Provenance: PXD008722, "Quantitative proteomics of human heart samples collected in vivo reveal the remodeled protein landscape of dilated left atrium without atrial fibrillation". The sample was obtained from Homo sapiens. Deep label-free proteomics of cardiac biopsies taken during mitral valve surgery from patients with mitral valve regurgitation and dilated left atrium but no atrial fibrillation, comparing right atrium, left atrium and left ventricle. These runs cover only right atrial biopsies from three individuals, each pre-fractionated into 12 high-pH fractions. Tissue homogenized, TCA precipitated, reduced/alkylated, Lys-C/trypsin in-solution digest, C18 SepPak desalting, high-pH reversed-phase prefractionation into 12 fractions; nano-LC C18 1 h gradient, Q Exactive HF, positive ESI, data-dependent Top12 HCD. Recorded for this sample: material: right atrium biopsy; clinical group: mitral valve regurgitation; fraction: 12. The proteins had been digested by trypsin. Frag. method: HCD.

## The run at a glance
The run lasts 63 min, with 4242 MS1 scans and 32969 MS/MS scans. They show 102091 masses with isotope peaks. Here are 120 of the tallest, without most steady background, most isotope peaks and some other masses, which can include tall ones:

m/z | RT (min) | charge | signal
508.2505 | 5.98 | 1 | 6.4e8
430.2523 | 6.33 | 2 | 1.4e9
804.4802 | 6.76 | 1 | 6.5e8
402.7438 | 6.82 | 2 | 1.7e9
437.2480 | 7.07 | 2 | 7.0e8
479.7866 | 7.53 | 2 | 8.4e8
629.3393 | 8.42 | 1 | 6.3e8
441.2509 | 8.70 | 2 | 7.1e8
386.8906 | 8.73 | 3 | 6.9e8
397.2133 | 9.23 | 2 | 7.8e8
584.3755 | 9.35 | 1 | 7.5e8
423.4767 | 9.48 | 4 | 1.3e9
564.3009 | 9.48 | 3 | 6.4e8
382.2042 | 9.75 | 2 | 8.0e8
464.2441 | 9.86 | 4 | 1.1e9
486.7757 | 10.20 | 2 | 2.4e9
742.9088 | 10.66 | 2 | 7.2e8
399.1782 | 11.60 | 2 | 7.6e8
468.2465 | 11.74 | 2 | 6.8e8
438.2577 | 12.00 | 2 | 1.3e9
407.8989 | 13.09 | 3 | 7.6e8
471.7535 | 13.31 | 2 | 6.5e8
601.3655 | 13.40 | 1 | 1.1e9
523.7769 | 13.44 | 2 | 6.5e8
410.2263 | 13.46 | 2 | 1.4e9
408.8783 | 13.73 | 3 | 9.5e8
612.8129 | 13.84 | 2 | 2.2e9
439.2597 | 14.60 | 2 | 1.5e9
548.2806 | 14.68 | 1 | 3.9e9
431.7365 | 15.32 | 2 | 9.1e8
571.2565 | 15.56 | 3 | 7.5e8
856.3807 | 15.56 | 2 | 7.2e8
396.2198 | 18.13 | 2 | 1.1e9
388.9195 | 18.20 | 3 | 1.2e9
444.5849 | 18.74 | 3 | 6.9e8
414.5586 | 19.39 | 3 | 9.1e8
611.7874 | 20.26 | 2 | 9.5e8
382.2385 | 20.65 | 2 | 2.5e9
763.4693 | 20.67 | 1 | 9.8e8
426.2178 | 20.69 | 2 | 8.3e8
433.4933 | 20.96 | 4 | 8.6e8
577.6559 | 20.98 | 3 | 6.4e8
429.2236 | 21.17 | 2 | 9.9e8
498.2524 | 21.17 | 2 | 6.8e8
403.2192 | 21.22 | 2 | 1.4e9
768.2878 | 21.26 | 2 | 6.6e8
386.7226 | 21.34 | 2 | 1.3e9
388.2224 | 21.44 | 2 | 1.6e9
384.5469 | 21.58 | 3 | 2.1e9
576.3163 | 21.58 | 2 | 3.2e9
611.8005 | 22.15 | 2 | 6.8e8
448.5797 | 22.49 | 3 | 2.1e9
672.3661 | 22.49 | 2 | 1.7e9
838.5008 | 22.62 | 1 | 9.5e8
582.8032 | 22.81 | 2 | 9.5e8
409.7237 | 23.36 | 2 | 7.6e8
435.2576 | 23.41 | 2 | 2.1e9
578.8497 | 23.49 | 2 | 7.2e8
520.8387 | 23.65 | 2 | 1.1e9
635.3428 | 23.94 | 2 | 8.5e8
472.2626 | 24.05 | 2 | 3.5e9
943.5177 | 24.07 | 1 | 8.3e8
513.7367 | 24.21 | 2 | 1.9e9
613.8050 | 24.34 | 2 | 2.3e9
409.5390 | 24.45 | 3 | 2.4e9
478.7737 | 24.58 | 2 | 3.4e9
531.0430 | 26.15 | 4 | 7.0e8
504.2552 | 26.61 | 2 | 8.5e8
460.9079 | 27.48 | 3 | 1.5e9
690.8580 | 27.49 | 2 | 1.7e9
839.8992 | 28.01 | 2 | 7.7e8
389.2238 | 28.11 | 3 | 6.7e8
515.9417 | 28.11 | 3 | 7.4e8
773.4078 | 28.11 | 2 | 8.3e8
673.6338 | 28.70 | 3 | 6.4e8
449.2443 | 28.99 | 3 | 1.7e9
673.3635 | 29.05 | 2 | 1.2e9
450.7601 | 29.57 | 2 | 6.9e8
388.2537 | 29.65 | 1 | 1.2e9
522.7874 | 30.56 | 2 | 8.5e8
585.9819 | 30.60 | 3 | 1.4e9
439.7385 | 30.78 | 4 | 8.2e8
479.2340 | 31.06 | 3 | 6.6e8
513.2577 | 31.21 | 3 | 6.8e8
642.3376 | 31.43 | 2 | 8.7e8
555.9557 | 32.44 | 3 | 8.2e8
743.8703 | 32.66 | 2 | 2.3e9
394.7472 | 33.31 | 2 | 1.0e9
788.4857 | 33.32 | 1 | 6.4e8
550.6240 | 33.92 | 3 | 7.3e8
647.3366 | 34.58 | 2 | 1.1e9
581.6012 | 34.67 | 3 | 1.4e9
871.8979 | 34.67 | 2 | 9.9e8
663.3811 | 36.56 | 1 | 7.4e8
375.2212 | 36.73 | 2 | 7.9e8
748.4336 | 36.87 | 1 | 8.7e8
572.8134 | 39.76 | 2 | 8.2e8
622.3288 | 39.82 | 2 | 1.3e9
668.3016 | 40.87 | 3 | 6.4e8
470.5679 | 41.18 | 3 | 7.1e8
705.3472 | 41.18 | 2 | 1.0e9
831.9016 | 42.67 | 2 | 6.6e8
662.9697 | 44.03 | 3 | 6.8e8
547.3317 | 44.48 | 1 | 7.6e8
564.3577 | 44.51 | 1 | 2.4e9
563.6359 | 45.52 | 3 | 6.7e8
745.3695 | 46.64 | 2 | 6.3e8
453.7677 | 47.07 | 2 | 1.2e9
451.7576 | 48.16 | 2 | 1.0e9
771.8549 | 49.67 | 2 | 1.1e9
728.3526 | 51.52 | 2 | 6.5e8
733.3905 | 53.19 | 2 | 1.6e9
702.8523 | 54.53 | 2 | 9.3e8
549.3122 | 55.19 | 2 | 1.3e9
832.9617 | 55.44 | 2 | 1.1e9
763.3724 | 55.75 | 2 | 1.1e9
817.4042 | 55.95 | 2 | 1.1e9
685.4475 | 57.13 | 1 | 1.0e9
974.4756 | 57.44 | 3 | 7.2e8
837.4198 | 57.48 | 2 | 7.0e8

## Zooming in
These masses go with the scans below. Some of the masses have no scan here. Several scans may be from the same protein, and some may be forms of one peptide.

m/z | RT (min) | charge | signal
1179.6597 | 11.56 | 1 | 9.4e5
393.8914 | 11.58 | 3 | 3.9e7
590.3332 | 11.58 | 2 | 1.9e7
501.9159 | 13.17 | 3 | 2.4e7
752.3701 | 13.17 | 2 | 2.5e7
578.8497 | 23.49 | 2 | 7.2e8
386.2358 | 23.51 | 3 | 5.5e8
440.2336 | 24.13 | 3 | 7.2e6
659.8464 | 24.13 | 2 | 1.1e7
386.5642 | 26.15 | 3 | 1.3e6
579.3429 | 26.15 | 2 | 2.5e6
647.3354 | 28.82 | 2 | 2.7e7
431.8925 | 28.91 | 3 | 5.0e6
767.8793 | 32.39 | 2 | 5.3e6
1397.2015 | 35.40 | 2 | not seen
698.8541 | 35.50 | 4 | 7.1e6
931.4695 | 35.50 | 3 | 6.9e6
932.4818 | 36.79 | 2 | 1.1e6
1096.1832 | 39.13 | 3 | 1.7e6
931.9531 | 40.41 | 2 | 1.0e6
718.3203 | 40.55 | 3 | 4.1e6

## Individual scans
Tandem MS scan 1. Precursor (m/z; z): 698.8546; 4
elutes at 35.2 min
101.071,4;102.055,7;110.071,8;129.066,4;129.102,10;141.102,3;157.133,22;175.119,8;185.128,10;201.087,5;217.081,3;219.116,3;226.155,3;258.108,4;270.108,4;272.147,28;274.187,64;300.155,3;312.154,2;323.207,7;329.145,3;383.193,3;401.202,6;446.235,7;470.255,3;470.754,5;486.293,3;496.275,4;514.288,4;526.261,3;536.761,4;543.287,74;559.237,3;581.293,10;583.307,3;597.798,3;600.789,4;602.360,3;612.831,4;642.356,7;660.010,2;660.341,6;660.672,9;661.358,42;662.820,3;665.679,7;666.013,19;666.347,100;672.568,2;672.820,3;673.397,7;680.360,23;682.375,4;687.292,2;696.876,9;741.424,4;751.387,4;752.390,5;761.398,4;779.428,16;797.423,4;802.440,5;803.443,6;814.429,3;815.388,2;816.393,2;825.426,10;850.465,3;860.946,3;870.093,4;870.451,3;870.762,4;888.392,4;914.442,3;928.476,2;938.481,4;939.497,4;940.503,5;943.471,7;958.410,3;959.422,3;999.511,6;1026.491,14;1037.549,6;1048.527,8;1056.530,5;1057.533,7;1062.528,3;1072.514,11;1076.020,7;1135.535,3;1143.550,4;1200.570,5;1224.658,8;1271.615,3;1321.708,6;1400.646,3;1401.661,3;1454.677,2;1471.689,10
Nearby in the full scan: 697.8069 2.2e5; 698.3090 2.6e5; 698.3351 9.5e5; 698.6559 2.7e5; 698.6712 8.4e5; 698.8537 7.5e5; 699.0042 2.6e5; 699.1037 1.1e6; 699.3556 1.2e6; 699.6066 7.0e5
Potential peptides:
* ALDTLKGDEEAGAEAPPKEEVVPGDVR, probability 0.99
Peak identities: 543.287 = y5, 274.187 = y2, 661.358 = y12++, 272.147 = y5++, 680.360 = internal-PPKEEV, 157.133 = a2, 1026.491 = b20++, 1072.514 = b10, 581.293 = internal-PPKEE, 185.128 = b2, 1471.689 = b15, 825.426 = y16++, 696.876 = y13++, 1224.658 = y11, 175.119 = y1, 642.356 = y6, 446.235 = y4, 323.207 = internal-PPK, 102.055 = E immonium, 943.471 = b9, 1076.020 = b21++, 401.202 = b4, 999.511 = y9, 1321.708 = y12, 201.087 = internal-EA, 1200.570 = b12, 752.390 = y14-H2O++, 514.288 = b5, 496.275 = b5-H2O, 270.108 = internal-PGD, 1143.550 = b11, 741.424 = y7, 600.789 = b12++, 129.066 = internal-AG, 101.071 = internal-AG-CO, 536.761 = b10++, 870.093 = y25+++, 258.108 = internal-EAG, 761.398 = y14++, 612.831 = y11++, 682.375 = b7-NH3, 1401.661 = b14 13C, 300.155 = b3, 526.261 = y5-NH3, 860.946 = y17++, 1400.646 = b14, 226.155 = internal-PK, 814.429 = b8, 583.307 = internal-PKEEV, 329.145 = internal-EAGA, 1271.615 = b13, 217.081 = internal-DT, 383.193 = b4-H2O, 486.293 = a5

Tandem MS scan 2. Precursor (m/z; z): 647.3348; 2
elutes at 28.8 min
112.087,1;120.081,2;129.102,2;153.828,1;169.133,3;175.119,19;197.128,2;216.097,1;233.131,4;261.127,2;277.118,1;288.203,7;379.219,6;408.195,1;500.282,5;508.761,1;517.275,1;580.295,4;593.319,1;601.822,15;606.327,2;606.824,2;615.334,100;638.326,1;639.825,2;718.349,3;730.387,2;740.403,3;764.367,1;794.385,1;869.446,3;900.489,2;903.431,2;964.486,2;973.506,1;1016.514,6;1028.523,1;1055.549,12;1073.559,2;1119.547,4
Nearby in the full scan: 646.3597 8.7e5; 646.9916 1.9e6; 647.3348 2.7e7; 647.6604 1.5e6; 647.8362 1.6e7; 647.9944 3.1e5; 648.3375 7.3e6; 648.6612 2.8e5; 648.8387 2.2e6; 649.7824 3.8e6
Potential peptides:
* M(ox)LFETRPLDR, probability 0.99
Peak identities: 615.334 = prec-CH4SO++, 175.119 = y1, 1055.549 = b9-CH4SO, 379.219 = y6++, 1016.514 = y8-NH3, 500.282 = y4, 233.131 = a2, 1119.547 = b9, 869.446 = y7-NH3, 740.403 = y6-NH3, 120.081 = F immonium, 261.127 = b2, 197.128 = b2-CH4SO, 730.387 = b6-CH4SO, 408.195 = b3, 794.385 = b6, 112.087 = R-NH3 immonium, 638.326 = prec-H2O++, 508.761 = y8-NH3++, 517.275 = y8++

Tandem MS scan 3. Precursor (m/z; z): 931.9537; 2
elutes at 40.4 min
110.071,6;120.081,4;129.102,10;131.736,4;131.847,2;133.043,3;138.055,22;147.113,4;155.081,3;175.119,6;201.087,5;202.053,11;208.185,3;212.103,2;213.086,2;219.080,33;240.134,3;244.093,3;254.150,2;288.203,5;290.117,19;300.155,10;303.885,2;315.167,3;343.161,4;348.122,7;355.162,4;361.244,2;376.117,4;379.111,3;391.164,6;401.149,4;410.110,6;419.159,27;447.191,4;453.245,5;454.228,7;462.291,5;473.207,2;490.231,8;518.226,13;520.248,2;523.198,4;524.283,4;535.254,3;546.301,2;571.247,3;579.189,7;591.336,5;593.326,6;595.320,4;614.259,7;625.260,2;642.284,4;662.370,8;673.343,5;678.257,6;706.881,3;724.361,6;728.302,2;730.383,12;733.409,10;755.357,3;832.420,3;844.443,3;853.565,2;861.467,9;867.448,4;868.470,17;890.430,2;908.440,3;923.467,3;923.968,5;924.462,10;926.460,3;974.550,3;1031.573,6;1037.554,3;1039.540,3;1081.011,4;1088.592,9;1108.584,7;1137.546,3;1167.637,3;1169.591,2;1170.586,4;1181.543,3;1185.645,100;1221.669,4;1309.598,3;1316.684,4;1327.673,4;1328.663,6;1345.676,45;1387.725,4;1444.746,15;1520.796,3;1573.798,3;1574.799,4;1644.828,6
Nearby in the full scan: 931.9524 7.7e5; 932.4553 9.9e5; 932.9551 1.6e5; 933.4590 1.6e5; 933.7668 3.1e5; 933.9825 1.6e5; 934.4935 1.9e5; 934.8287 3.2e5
Potential peptides:
* AM(ox)AEVC(cam)PGGLQAAETTLK, probability 0.99
Peak identities: 1185.645 = y12, 1345.676 = y13, 219.080 = b2, 419.159 = b4, 290.117 = b3, 1444.746 = y14, 518.226 = b5, 129.102 = y1-H2O, 300.155 = internal-AEV, 733.409 = y7, 1088.592 = y11, 861.467 = y8, 490.231 = a5, 662.370 = y6, 454.228 = b5-CH4SO, 348.122 = internal-M(ox)AE, 614.259 = b6-CH4SO, 678.257 = b6, 391.164 = a4, 593.326 = y12++, 1644.828 = y16, 1031.573 = y10, 201.087 = internal-AE, 462.291 = y4, 453.245 = internal-PGGLQ, 673.343 = y13++, 591.336 = y5, 355.162 = b4-CH4SO, 447.191 = internal-M(ox)AEV, 147.113 = y1, 524.283 = internal-PGGLQA, 401.149 = b4-H2O, 1574.799 = y15 13C, 1327.673 = y13-H2O, 1573.798 = y15, 1167.637 = y12-H2O, 155.081 = b2-CH4SO, 133.043 = C(cam) immonium, 844.443 = y8-NH3, 974.550 = y9, 361.244 = y3, 212.103 = internal-PGG

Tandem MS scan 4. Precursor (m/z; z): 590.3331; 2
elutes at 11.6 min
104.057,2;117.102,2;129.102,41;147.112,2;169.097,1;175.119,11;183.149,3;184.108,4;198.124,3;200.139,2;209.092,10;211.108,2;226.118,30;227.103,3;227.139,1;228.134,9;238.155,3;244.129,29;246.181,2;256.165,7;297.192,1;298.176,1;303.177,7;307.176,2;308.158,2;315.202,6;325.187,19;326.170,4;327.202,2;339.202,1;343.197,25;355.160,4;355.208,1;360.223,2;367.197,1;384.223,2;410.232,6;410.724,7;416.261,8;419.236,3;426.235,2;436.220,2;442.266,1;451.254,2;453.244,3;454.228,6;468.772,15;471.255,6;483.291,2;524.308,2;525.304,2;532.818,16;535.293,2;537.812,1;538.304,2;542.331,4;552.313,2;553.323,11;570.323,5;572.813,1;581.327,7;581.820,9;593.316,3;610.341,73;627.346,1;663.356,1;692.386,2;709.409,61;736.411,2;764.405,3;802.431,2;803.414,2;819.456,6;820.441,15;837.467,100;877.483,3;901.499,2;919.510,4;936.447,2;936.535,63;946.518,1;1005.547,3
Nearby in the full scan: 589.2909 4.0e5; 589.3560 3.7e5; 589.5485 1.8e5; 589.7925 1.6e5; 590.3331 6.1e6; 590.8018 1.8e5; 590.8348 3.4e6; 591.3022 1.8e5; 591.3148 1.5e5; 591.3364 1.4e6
Potential peptides:
* DKVQVGHLQR, probability 0.99
Peak identities: 837.467 = y7, 610.341 = y5, 936.535 = y8, 709.409 = y6, 226.118 = b2-H2O, 244.129 = b2, 343.197 = b3, 325.187 = b3-H2O, 532.818 = y9++, 468.772 = y8++, 820.441 = y7-NH3, 175.119 = y1, 553.323 = y4, 228.134 = internal-VQ, 581.820 = prec-NH3++, 416.261 = y3, 410.724 = y7-NH3++, 303.177 = y2, 581.327 = prec-H2O++, 315.202 = a3, 471.255 = b4, 454.228 = b4-NH3, 570.323 = b5, 326.170 = b3-NH3, 919.510 = y8-NH3, 542.331 = a5, 593.316 = y5-NH3, 1005.547 = b9, 419.236 = y7++, 764.405 = b7, 877.483 = b8, 453.244 = b4-H2O, 227.103 = b2-NH3, 524.308 = y9-NH3++, 692.386 = y6-NH3, 327.202 = internal-VQV, 384.223 = internal-VQVG, 552.313 = b5-H2O, 200.139 = internal-VQ-CO, 736.411 = a7, 355.208 = y6++, 627.346 = b6

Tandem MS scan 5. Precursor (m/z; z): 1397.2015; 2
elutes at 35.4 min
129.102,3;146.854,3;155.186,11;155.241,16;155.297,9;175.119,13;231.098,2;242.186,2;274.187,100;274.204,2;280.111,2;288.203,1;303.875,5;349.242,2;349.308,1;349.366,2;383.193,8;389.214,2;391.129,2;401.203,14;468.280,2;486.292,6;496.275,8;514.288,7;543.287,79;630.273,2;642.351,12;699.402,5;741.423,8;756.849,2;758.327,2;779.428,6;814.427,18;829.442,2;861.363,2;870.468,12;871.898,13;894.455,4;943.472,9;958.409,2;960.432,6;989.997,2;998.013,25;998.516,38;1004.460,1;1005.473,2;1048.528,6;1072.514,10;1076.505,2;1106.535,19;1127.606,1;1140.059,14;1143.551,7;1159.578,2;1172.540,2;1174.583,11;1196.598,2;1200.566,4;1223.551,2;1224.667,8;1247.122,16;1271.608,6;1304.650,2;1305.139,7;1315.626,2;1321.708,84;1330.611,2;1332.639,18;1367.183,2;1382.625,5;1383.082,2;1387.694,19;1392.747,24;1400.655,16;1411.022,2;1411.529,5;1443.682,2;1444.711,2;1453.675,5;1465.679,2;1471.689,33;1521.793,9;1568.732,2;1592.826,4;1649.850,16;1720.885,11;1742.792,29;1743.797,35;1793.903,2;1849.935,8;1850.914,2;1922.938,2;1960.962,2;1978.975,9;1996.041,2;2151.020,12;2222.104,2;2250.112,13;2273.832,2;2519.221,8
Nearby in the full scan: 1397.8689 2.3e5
Potential peptides:
* ALDTLKGDEEAGAEAPPKEEVVPGDVR via the M+1 peak, probability 0.99
Peak identities: 274.187 = y2, 1321.708 = y12, 543.287 = y5, 1471.689 = b15, 1392.747 = y13, 1387.694 = prec-H2O++, 814.427 = b8, 1247.122 = y24++, 1649.850 = y16, 1400.655 = b14, 401.203 = b4, 1140.059 = y22++, 175.119 = y1, 2250.112 = b22, 870.468 = y8, 642.351 = y6, 1720.885 = y17, 1072.514 = b10, 1978.975 = y19, 943.472 = b9, 1521.793 = y14, 1224.667 = y11, 496.275 = b5-H2O, 2519.221 = b25, 1849.935 = y18, 383.193 = b4-H2O, 741.423 = y7, 514.288 = b5, 1143.551 = b11, 1271.608 = b13, 486.292 = a5, 699.402 = b7, 1453.675 = b15-H2O, 1592.826 = y15, 1200.566 = b12, 1922.938 = b19, 1304.650 = y25++, 1568.732 = b16, 1793.903 = b18, 242.186 = internal-LK, 989.997 = y19++, 1960.962 = y19-H2O, 389.214 = y3, 2222.104 = a22, 1196.598 = y23++, 1127.606 = y10

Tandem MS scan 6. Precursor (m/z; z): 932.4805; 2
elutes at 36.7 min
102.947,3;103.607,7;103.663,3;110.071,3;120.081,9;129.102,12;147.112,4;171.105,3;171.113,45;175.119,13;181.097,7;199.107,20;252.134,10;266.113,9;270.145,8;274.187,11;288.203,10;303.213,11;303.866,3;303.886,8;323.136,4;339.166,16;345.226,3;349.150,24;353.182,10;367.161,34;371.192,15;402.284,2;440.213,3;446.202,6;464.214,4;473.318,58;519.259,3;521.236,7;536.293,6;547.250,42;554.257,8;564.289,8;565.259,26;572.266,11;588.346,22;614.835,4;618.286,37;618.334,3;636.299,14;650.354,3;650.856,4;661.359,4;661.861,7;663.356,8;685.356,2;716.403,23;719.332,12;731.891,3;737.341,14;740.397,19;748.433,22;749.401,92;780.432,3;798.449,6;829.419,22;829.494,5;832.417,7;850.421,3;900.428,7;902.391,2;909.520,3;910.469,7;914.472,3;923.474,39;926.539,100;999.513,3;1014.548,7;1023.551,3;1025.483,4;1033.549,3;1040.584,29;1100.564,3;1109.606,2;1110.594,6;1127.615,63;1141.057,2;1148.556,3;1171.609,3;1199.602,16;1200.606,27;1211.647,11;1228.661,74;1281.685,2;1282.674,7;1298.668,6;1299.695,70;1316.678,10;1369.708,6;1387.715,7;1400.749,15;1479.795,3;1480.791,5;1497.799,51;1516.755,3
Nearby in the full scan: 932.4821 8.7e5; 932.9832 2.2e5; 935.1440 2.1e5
Potential peptides:
* (pyro)-QGPTPTATSNPIQDGLRK, probability 0.99
Peak identities: 926.539 = y8, 749.401 = y14++, 1228.661 = y11, 1299.695 = y12, 1127.615 = y10, 473.318 = y4, 1497.799 = y14, 171.113 = internal-GL, 547.250 = b6-H2O, 923.474 = prec-H2O++, 618.286 = b7-H2O, 367.161 = b4, 1040.584 = y9, 565.259 = b6, 349.150 = b4-H2O, 716.403 = y6, 588.346 = y5, 199.107 = internal-PT, 740.397 = y14-H2O++, 339.166 = a4, 1400.749 = y13, 371.192 = internal-TPTA, 737.341 = b8, 636.299 = b7, 129.102 = y1-H2O, 719.332 = b8-H2O, 572.266 = internal-PTATSN, 303.213 = y2, 252.134 = internal-PTA-H2O, 353.182 = internal-GPTP, 266.113 = b3, 270.145 = internal-PTA, 181.097 = internal-PT-H2O, 1282.674 = y12-NH3, 1110.594 = y10-NH3, 446.202 = b5-H2O, 1480.791 = y14-H2O 13C, 829.494 = y7, 464.214 = b5, 650.856 = y12++ 13C, 147.112 = y1, 614.835 = y11++, 1479.795 = y14-H2O, 1148.556 = b12, 1023.551 = y9-NH3, 909.520 = y8-NH3, 850.421 = b17-H2O++, 650.354 = y12++, 1281.685 = y12-H2O, 1109.606 = y10-H2O

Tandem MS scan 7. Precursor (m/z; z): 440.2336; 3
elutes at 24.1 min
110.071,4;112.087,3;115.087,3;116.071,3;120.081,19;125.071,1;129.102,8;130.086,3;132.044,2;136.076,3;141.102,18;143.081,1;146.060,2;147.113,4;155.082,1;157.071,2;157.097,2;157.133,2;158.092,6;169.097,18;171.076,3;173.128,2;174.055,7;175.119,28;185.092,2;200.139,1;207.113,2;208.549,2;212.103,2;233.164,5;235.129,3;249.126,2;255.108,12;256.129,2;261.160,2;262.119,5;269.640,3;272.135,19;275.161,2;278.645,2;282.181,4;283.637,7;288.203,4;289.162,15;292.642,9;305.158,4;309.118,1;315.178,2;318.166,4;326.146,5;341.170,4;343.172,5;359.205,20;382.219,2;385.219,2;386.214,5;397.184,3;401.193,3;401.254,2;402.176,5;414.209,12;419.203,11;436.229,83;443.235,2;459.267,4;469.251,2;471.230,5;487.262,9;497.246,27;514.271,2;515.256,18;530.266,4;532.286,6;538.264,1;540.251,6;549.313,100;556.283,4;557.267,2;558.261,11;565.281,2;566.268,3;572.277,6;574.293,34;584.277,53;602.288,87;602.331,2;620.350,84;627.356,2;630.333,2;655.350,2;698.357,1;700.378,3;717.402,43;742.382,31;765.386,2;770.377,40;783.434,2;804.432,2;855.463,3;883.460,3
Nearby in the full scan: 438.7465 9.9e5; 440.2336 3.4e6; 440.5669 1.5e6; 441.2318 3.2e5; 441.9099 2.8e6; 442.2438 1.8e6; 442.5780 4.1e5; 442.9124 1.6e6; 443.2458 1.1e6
Potential peptides:
* DRAATSPALFNR, probability 0.99
Peak identities: 549.313 = y4, 602.288 = b6, 620.350 = y5, 436.229 = y3, 584.277 = b6-H2O, 717.402 = y6, 770.377 = b8, 574.293 = a6, 742.382 = a8, 175.119 = y1, 497.246 = b5-H2O, 359.205 = y6++, 272.135 = b2, 120.081 = F immonium, 169.097 = internal-PA, 141.102 = internal-PA-CO, 515.256 = b5, 289.162 = y2, 414.209 = b4, 255.108 = b2-NH3, 419.203 = y3-NH3, 487.262 = a5, 292.642 = b6-H2O++, 532.286 = y4-NH3, 158.092 = y1-NH3, 343.172 = b3, 386.214 = a4, 326.146 = b3-NH3, 262.119 = internal-FN, 233.164 = internal-LF-CO, 282.181 = internal-PAL, 341.170 = b7-H2O++, 115.087 = internal-AA-CO, 855.463 = a9, 112.087 = R-NH3 immonium, 700.378 = y6-NH3, 883.460 = b9, 397.184 = b4-NH3, 261.160 = internal-LF, 256.129 = internal-SPA, 249.126 = b5-H2O++, 157.097 = internal-SP-CO, 275.161 = y4++, 804.432 = y7, 315.178 = a3, 185.092 = internal-SP, 602.331 = y11++, 143.081 = internal-AA

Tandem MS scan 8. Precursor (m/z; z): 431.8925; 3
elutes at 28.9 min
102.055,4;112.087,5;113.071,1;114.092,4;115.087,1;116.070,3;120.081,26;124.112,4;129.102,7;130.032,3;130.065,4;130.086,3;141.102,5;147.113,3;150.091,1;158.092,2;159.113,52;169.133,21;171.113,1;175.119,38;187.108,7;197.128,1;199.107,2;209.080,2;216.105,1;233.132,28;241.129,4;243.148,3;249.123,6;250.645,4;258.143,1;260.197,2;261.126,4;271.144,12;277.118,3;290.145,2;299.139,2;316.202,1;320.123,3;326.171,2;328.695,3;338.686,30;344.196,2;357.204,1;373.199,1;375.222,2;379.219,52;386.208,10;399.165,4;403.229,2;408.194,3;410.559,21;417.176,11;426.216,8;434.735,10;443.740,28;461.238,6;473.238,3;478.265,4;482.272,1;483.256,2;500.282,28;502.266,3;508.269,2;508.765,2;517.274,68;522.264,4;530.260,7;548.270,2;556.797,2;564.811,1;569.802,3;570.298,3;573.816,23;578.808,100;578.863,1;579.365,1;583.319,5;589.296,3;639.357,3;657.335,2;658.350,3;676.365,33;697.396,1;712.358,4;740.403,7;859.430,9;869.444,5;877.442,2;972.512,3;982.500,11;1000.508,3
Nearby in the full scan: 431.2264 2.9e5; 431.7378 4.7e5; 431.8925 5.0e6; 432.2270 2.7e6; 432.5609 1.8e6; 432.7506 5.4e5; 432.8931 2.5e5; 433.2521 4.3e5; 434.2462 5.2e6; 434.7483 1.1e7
Same neutral mass as scan 2, in a different charge state and at about the same time. Recurring here: that scan's b2, b3, y1, y4, y6++ and y8++.
Potential peptides:
* M(ox)LFETRPLDR, probability 0.99
Peak identities: 517.274 = y8++, 379.219 = y6++, 175.119 = y1, 500.282 = y4, 233.132 = a2, 443.740 = y7++, 120.081 = F immonium, 573.816 = y9++, 410.559 = prec-CH4SO+++, 434.735 = y7-H2O++, 426.216 = prec-NH3+++, 740.403 = y6-NH3, 249.123 = internal-FE-CO, 869.444 = y7-NH3, 112.087 = R-NH3 immonium, 250.645 = y4++, 261.126 = b2, 102.055 = E immonium, 277.118 = internal-FE, 328.695 = y5++, 408.194 = b3, 473.238 = b4-CH4SO, 639.357 = y5-NH3, 344.196 = b3-CH4SO, 403.229 = y3, 290.145 = y2, 508.765 = y8-NH3++, 326.171 = internal-PLD, 483.256 = y4-NH3, 158.092 = y1-NH3, 508.269 = y8-H2O++, 197.128 = b2-CH4SO, 564.811 = y9-H2O++, 482.272 = y4-H2O

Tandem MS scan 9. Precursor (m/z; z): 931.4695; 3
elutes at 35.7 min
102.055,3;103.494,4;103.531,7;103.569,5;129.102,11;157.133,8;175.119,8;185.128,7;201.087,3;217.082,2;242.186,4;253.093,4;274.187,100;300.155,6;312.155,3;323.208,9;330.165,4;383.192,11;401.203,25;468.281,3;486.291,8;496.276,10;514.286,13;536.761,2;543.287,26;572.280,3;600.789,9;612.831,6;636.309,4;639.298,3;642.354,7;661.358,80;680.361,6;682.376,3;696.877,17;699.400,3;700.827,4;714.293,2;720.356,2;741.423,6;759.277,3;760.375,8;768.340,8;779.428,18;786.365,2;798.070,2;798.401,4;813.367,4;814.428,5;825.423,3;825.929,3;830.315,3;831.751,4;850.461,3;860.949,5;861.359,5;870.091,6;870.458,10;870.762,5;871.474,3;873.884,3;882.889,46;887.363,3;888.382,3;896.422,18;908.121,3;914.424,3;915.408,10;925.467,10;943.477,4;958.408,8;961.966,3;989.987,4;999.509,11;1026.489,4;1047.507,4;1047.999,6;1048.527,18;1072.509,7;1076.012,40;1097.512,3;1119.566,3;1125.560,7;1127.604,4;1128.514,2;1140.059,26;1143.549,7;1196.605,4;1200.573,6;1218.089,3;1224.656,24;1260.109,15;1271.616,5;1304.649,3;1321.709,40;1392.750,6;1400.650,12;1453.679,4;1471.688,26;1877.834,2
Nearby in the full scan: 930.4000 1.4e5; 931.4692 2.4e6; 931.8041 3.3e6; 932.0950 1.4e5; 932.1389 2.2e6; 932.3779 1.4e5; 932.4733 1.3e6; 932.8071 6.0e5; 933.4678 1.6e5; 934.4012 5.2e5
Same neutral mass as scan 1, at another charge. Recurring here: scan 1's y11, y11++, y12, y12++, y13++, y16++, y17++ and y25+++.
Potential peptides:
* ALDTLKGDEEAGAEAPPKEEVVPGDVR, probability 0.99
Peak identities: 274.187 = y2, 661.358 = y12++, 1321.709 = y12, 1140.059 = y22++, 543.287 = y5, 1471.688 = b15, 401.203 = b4, 1224.656 = y11, 696.877 = y13++, 1260.109 = b25++, 514.286 = b5, 1400.650 = b14, 383.192 = b4-H2O, 999.509 = y9, 496.276 = b5-H2O, 925.467 = y18++, 870.458 = y8, 323.208 = internal-PPK, 600.789 = b12++, 486.291 = a5, 175.119 = y1, 157.133 = a2, 185.128 = b2, 642.354 = y6, 1125.560 = b22++, 1072.509 = b10, 1143.549 = b11, 1392.750 = y13, 300.155 = b3, 612.831 = y11++, 1047.999 = y20++ 13C, 680.361 = internal-PPKEEV, 870.091 = y25+++, 741.423 = y7, 1200.573 = b12, 860.949 = y17++, 814.428 = b8, 1271.616 = b13, 989.987 = y19++, 1453.679 = b15-H2O, 1196.605 = y23++, 831.751 = y24+++, 1127.604 = y10, 1047.507 = y20++, 242.186 = internal-LK, 700.827 = b14++, 943.477 = b9, 636.309 = b13++, 1026.489 = b20++, 330.165 = internal-LDT, 825.929 = y16++ 13C, 699.400 = b7, 201.087 = internal-EA, 312.155 = internal-LDT-H2O, 825.423 = y16++, 1304.649 = y25++, 572.280 = b11++, 102.055 = E immonium, 682.376 = b7-NH3, 961.966 = b19++, 536.761 = b10++, 217.082 = internal-DT

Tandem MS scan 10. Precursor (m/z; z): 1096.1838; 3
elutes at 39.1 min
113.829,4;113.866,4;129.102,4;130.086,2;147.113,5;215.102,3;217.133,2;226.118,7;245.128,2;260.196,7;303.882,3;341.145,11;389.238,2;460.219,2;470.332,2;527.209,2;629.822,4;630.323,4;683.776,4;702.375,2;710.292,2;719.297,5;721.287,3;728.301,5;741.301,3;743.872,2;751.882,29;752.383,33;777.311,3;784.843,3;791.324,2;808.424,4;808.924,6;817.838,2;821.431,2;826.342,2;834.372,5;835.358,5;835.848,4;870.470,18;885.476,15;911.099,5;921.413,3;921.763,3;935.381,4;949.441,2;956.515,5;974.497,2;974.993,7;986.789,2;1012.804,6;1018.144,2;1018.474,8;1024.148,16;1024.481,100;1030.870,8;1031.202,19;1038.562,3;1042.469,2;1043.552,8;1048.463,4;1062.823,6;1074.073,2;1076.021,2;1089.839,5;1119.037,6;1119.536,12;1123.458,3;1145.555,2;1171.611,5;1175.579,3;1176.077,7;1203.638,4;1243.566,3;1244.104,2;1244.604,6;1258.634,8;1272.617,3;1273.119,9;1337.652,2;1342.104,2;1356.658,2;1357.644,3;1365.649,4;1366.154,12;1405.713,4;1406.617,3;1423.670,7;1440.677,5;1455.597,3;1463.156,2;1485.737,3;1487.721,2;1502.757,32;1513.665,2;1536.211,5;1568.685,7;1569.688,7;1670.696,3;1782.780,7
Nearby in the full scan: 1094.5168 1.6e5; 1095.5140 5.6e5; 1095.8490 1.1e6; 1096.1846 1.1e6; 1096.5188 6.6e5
Potential peptides:
* VDPQDGEGHLSSDSSSALPFSQSAPQRDELK via the M+2 peak, probability 0.99
Peak identities: 1024.481 = y29+++ 13C, 752.383 = y13++ 13C, 1502.757 = y13, 751.882 = y13++, 1024.148 = y29+++, 885.476 = y7, 1119.536 = y21++ 13C, 1366.154 = y26++ 13C, 341.145 = internal-DPQ, 1273.119 = y24++ 13C, 1043.552 = y9, 1258.634 = y11, 1176.077 = y22++ 13C, 1782.780 = b18, 974.993 = y18++ 13C, 260.196 = y2, 1244.604 = y23++ 13C, 1119.037 = y21++, 808.924 = y14++ 13C, 956.515 = y8, 1089.839 = prec-NH3+++, 147.113 = y1, 1171.611 = y10, 935.381 = b9, 1365.649 = y26++, 630.323 = y11++ 13C, 1048.463 = b10, 129.102 = y1-H2O, 808.424 = y14++, 629.822 = y11++, 1405.713 = y12, 1175.579 = y22++, 1272.617 = y24++, 741.301 = b7, 1485.737 = y13-NH3, 215.102 = b2, 389.238 = y3, 527.209 = internal-PQDGE, 791.324 = b16-NH3++, 130.086 = y1-NH3, 826.342 = b17-H2O++, 460.219 = internal-PFSQ, 974.497 = y18++, 1244.104 = y23++

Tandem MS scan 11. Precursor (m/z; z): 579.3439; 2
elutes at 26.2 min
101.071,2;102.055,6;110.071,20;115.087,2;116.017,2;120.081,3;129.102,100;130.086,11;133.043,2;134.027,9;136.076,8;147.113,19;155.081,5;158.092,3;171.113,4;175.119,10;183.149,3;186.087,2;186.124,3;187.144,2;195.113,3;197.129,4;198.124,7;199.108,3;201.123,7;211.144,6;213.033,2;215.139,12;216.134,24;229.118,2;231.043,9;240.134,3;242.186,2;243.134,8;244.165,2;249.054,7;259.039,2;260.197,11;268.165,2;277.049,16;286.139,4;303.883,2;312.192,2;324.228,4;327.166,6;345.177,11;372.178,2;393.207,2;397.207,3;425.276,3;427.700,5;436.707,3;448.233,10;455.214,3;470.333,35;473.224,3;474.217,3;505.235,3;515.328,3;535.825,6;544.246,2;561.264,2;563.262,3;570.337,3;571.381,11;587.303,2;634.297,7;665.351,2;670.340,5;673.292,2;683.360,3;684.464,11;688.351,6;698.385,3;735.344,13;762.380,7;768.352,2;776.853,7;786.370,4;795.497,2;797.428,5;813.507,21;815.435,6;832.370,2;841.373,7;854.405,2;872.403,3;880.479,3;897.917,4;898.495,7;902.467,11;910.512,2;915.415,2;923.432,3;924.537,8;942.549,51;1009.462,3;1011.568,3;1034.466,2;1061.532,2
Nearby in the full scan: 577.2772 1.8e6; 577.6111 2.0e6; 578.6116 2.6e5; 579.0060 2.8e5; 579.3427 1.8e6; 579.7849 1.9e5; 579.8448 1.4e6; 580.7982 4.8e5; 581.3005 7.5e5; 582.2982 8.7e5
Potential peptides:
* SKEQ(deam)LTPLIK, probability 0.99
Peak identities: 129.102 = y1-H2O, 942.549 = y8, 470.333 = y4, 216.134 = b2, 813.507 = y7, 147.113 = y1, 571.381 = y5, 684.464 = y6, 130.086 = y1-NH3, 260.197 = y2, 345.177 = b3, 924.537 = y8-H2O, 898.495 = b8, 198.124 = b2-H2O, 327.166 = b3-H2O, 102.055 = E immonium, 535.825 = y9++, 688.351 = b6, 670.340 = b6-H2O, 324.228 = internal-PLI, 880.479 = b8-H2O, 199.108 = b2-NH3, 474.217 = b4, 1011.568 = b9, 473.224 = internal-EQ(deam)LT, 570.337 = prec-H2O++, 425.276 = internal-LTPL, 312.192 = internal-LTP, 795.497 = y7-H2O, 242.186 = y2-H2O, 587.303 = b5, 393.207 = b7++, 372.178 = internal-EQ(deam)L

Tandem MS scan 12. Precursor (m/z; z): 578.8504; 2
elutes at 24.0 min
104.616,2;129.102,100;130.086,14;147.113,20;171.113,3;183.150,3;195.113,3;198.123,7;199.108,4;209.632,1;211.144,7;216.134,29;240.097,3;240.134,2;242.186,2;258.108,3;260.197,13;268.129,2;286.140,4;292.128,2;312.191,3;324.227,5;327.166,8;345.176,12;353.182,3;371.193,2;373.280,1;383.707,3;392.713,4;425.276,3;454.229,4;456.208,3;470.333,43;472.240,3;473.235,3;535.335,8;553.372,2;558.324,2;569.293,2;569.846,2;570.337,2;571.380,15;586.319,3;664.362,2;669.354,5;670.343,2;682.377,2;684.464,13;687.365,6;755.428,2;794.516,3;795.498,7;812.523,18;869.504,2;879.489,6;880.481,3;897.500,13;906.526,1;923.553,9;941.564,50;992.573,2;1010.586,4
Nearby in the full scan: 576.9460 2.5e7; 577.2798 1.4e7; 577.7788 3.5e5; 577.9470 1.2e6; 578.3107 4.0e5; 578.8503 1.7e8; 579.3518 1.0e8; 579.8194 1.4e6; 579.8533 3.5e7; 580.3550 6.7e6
Against scan 11, this peptide measures about 0.99 Da lighter. Recurring here: scan 11's b2, b3, y1, y2, y4, y5 and y6. Moved by the same mass, divided by the ion's charge: that scan's b4 to 473.235, b5 to 586.319, b6 to 687.365, b7++ to 392.713, b8 to 897.500.
Potential peptides:
* SKEQLTPLIK, probability 0.99
Peak identities: 129.102 = y1-H2O, 941.564 = y8, 470.333 = y4, 216.134 = b2, 147.113 = y1, 812.523 = y7, 571.380 = y5, 130.086 = y1-NH3, 260.197 = y2, 684.464 = y6, 897.500 = b8, 345.176 = b3, 923.553 = y8-H2O, 327.166 = b3-H2O, 535.335 = y9++, 198.123 = b2-H2O, 795.498 = y7-NH3, 211.144 = internal-PL, 879.489 = b8-H2O, 687.365 = b6, 669.354 = b6-H2O, 324.227 = internal-PLI, 199.108 = b2-NH3, 392.713 = b7++, 1010.586 = b9, 183.150 = internal-PL-CO, 425.276 = internal-LTPL, 880.481 = b8-NH3, 312.191 = internal-LTP, 383.707 = b7-H2O++, 794.516 = y7-H2O, 258.108 = internal-EQ, 586.319 = b5, 473.235 = b4, 472.240 = internal-EQLT, 456.208 = b4-NH3, 240.097 = internal-EQ-H2O, 353.182 = internal-EQL-H2O, 371.193 = internal-EQL, 242.186 = y2-H2O, 553.372 = y5-H2O, 670.343 = b6-NH3, 569.846 = prec-H2O++, 569.293 = b5-NH3, 992.573 = b9-H2O, 558.324 = a5, 869.504 = a8, 570.337 = prec-NH3++, 373.280 = y3

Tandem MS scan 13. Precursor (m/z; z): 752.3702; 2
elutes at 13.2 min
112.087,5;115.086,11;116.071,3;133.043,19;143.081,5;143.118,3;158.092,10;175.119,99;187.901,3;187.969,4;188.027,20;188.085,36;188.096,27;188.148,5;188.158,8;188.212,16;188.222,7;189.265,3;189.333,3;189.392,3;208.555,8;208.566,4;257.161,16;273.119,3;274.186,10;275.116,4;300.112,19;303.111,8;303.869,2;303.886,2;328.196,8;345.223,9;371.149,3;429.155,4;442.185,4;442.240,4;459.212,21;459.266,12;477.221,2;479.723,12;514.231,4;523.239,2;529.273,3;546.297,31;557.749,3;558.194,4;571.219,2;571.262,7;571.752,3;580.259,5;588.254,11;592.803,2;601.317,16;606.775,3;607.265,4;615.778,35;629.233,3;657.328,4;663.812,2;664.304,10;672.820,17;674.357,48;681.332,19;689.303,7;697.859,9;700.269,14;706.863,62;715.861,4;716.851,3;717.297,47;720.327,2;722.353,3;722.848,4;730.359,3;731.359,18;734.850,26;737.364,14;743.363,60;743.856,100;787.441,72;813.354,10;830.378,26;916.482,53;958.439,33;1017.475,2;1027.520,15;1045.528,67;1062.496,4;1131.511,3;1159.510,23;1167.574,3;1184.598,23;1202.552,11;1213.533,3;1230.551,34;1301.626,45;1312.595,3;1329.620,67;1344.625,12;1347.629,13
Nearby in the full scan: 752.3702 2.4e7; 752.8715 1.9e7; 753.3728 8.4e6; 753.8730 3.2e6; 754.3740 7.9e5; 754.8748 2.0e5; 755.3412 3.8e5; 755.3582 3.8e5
Potential peptides:
* AAC(cam)REEIQSNAVR, probability 0.99
Peak identities: 743.856 = prec-NH3++, 175.119 = y1, 787.441 = y7, 1045.528 = y9, 1329.620 = b12, 743.363 = prec-H2O++, 916.482 = y8, 674.357 = y6, 717.297 = b6, 1301.626 = a12, 615.778 = b11++, 1230.551 = b11, 958.439 = b8, 546.297 = y5, 830.378 = b7, 1159.510 = b10, 1184.598 = y10-NH3, 459.212 = b4, 681.332 = y11++, 133.043 = C(cam) immonium, 672.820 = y11-NH3++, 257.161 = y2-NH3, 601.317 = y10++, 1027.520 = y9-H2O, 700.269 = b6-NH3, 459.266 = y4, 1344.625 = y11-NH3, 479.723 = b8++, 588.254 = b5, 1202.552 = a11, 115.086 = a2, 813.354 = b7-NH3, 274.186 = y2, 158.092 = y1-NH3, 345.223 = y3, 303.111 = b3, 328.196 = y3-NH3, 689.303 = a6, 580.259 = b10++, 143.081 = b2, 112.087 = R-NH3 immonium, 442.240 = y4-NH3, 442.185 = b4-NH3, 607.265 = b11-NH3++, 657.328 = y6-NH3, 514.231 = b9-H2O++, 275.116 = a3, 1131.511 = a10, 716.851 = y12++, 571.752 = b10-NH3++, 1312.595 = b12-NH3, 529.273 = y5-NH3, 1213.533 = b11-NH3, 273.119 = internal-SNA, 606.775 = b11-H2O++, 523.239 = b9++, 592.803 = y10-NH3++

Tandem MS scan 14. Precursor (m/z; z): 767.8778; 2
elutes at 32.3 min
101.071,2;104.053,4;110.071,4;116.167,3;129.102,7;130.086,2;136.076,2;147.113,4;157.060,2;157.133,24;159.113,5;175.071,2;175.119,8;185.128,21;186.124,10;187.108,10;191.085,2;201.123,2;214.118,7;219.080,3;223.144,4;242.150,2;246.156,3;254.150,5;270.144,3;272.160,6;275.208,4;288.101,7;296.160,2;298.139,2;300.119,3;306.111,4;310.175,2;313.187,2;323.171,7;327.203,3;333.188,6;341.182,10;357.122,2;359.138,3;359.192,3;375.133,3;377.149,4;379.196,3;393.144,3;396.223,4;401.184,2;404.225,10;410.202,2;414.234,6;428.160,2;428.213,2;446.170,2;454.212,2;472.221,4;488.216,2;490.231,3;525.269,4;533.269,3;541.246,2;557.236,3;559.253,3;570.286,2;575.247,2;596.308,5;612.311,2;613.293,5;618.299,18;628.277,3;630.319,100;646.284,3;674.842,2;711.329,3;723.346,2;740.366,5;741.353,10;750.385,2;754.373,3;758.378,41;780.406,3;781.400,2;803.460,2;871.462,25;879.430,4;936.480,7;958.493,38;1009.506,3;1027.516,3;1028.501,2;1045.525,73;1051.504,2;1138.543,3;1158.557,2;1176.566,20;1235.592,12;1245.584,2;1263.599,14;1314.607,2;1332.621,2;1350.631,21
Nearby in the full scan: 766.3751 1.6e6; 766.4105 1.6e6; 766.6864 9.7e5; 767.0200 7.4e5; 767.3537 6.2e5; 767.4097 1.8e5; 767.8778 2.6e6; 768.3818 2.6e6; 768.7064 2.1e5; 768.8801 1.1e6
Potential peptides:
* ALSSMSSLQPEASAR, probability 0.99
Peak identities: 630.319 = y6, 1045.525 = y10, 758.378 = y7, 958.493 = y9, 871.462 = y8, 157.133 = a2, 1350.631 = y13, 185.128 = b2, 1176.566 = y11, 1263.599 = y12, 404.225 = y4, 341.182 = b4-H2O, 741.353 = y7-NH3, 175.119 = y1, 288.101 = internal-SSM-H2O, 333.188 = y3, 272.160 = b3, 254.150 = b3-H2O, 613.293 = y6-NH3, 740.366 = y7-H2O, 472.221 = b5-H2O, 104.053 = M immonium, 306.111 = internal-SSM, 1027.516 = y10-H2O, 646.284 = b7-H2O, 359.192 = b4, 559.253 = b6-H2O, 219.080 = internal-SM, 393.144 = internal-SSMS, 246.156 = y2, 533.269 = y5, 490.231 = b5, 1028.501 = y10-NH3, 175.071 = internal-SS, 201.123 = internal-LS, 298.139 = internal-PEA, 242.150 = internal-LQ, 1332.621 = y13-H2O, 157.060 = internal-SS-H2O, 101.071 = Q immonium, 612.311 = y6-H2O, 191.085 = internal-SM-CO, 1245.584 = y12-H2O, 1158.557 = y11-H2O

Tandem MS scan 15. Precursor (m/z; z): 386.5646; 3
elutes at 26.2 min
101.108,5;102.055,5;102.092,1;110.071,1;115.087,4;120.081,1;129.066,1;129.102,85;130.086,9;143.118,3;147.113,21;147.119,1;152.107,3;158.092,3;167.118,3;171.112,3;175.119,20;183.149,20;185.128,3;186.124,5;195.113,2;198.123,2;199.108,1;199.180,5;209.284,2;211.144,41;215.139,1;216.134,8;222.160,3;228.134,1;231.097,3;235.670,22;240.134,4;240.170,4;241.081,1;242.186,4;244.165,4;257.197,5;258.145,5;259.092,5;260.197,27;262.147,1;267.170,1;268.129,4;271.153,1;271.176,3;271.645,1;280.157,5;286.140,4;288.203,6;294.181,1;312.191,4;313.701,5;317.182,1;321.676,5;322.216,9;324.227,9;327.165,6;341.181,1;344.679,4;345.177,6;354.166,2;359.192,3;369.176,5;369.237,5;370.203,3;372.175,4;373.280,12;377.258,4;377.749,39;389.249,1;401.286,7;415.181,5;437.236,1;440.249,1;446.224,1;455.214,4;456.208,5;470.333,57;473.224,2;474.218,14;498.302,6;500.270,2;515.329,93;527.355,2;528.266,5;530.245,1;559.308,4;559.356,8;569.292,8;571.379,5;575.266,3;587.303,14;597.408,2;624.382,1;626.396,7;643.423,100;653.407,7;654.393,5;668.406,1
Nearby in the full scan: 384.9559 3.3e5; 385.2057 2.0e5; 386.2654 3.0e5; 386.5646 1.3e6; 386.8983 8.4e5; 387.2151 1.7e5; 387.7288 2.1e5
The same neutral mass as scan 11, in a different charge state and at about the same time. Recurring here: that scan's b2, b3, b4, b5, y1, y2, y4 and y5.
Potential peptides:
* SKEQ(deam)LTPLIK, probability 0.99
Peak identities: 129.102 = y1-H2O, 470.333 = y4, 260.197 = y2, 235.670 = y4++, 147.113 = y1, 587.303 = b5, 474.218 = b4, 373.280 = y3, 130.086 = y1-NH3, 324.227 = internal-PLI, 216.134 = b2, 569.292 = b5-H2O, 345.177 = b3, 327.165 = b3-H2O, 456.208 = b4-H2O, 101.108 = K immonium, 571.379 = y5, 102.055 = E immonium, 559.308 = a5, 242.186 = y2-H2O, 344.679 = b6++, 372.175 = internal-EQ(deam)L, 312.191 = internal-LTP, 500.270 = internal-KEQ(deam)L, 354.166 = internal-EQ(deam)L-H2O, 198.123 = b2-H2O, 473.224 = internal-EQ(deam)LT, 294.181 = internal-LTP-H2O, 317.182 = a3, 446.224 = a4, 199.108 = b2-NH3

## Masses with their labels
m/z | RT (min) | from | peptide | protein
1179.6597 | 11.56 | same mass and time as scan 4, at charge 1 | DKVQVGHLQR | XIRP1
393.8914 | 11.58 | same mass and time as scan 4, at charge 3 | DKVQVGHLQR | XIRP1
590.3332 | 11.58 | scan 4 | DKVQVGHLQR | XIRP1
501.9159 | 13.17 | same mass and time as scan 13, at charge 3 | AAC(cam)REEIQSNAVR | XIRP1
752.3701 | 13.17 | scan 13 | AAC(cam)REEIQSNAVR | XIRP1
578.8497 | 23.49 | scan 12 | SKEQLTPLIK | APOA2
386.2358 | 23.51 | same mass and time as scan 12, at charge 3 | SKEQLTPLIK | APOA2
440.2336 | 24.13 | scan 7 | DRAATSPALFNR | DYNC1H1
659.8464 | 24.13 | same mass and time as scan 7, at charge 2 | DRAATSPALFNR | DYNC1H1
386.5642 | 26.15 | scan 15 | SKEQ(deam)LTPLIK | APOA2
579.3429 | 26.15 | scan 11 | SKEQ(deam)LTPLIK | APOA2
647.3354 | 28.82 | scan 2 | M(ox)LFETRPLDR | XIRP1
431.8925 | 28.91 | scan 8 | M(ox)LFETRPLDR | XIRP1
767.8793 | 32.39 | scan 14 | ALSSMSSLQPEASAR | XIRP1
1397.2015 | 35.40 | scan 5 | ALDTLKGDEEAGAEAPPKEEVVPGDVR via the M+1 peak | XIRP1
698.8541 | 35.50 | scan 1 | ALDTLKGDEEAGAEAPPKEEVVPGDVR | XIRP1
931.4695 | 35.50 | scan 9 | ALDTLKGDEEAGAEAPPKEEVVPGDVR | XIRP1
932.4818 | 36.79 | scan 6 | (pyro)-QGPTPTATSNPIQDGLRK | XIRP1
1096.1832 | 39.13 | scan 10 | VDPQDGEGHLSSDSSSALPFSQSAPQRDELK via the M+2 peak | XIRP1
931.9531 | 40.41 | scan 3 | AM(ox)AEVC(cam)PGGLQAAETTLK | XIRP1
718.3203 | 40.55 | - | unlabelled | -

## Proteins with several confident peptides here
- Scans 1, 2, 3, 4, 5, 6, 8, 9, 10, 13 and 14: 8 peptides of Xin actin-binding repeat-containing protein 1 (XIRP1, Q702N8). These scans cover residues 193-202, 255-267, 353-379, 395-435, 1078-1095, 1210-1227 and 1557-1571 of its 1843 residues.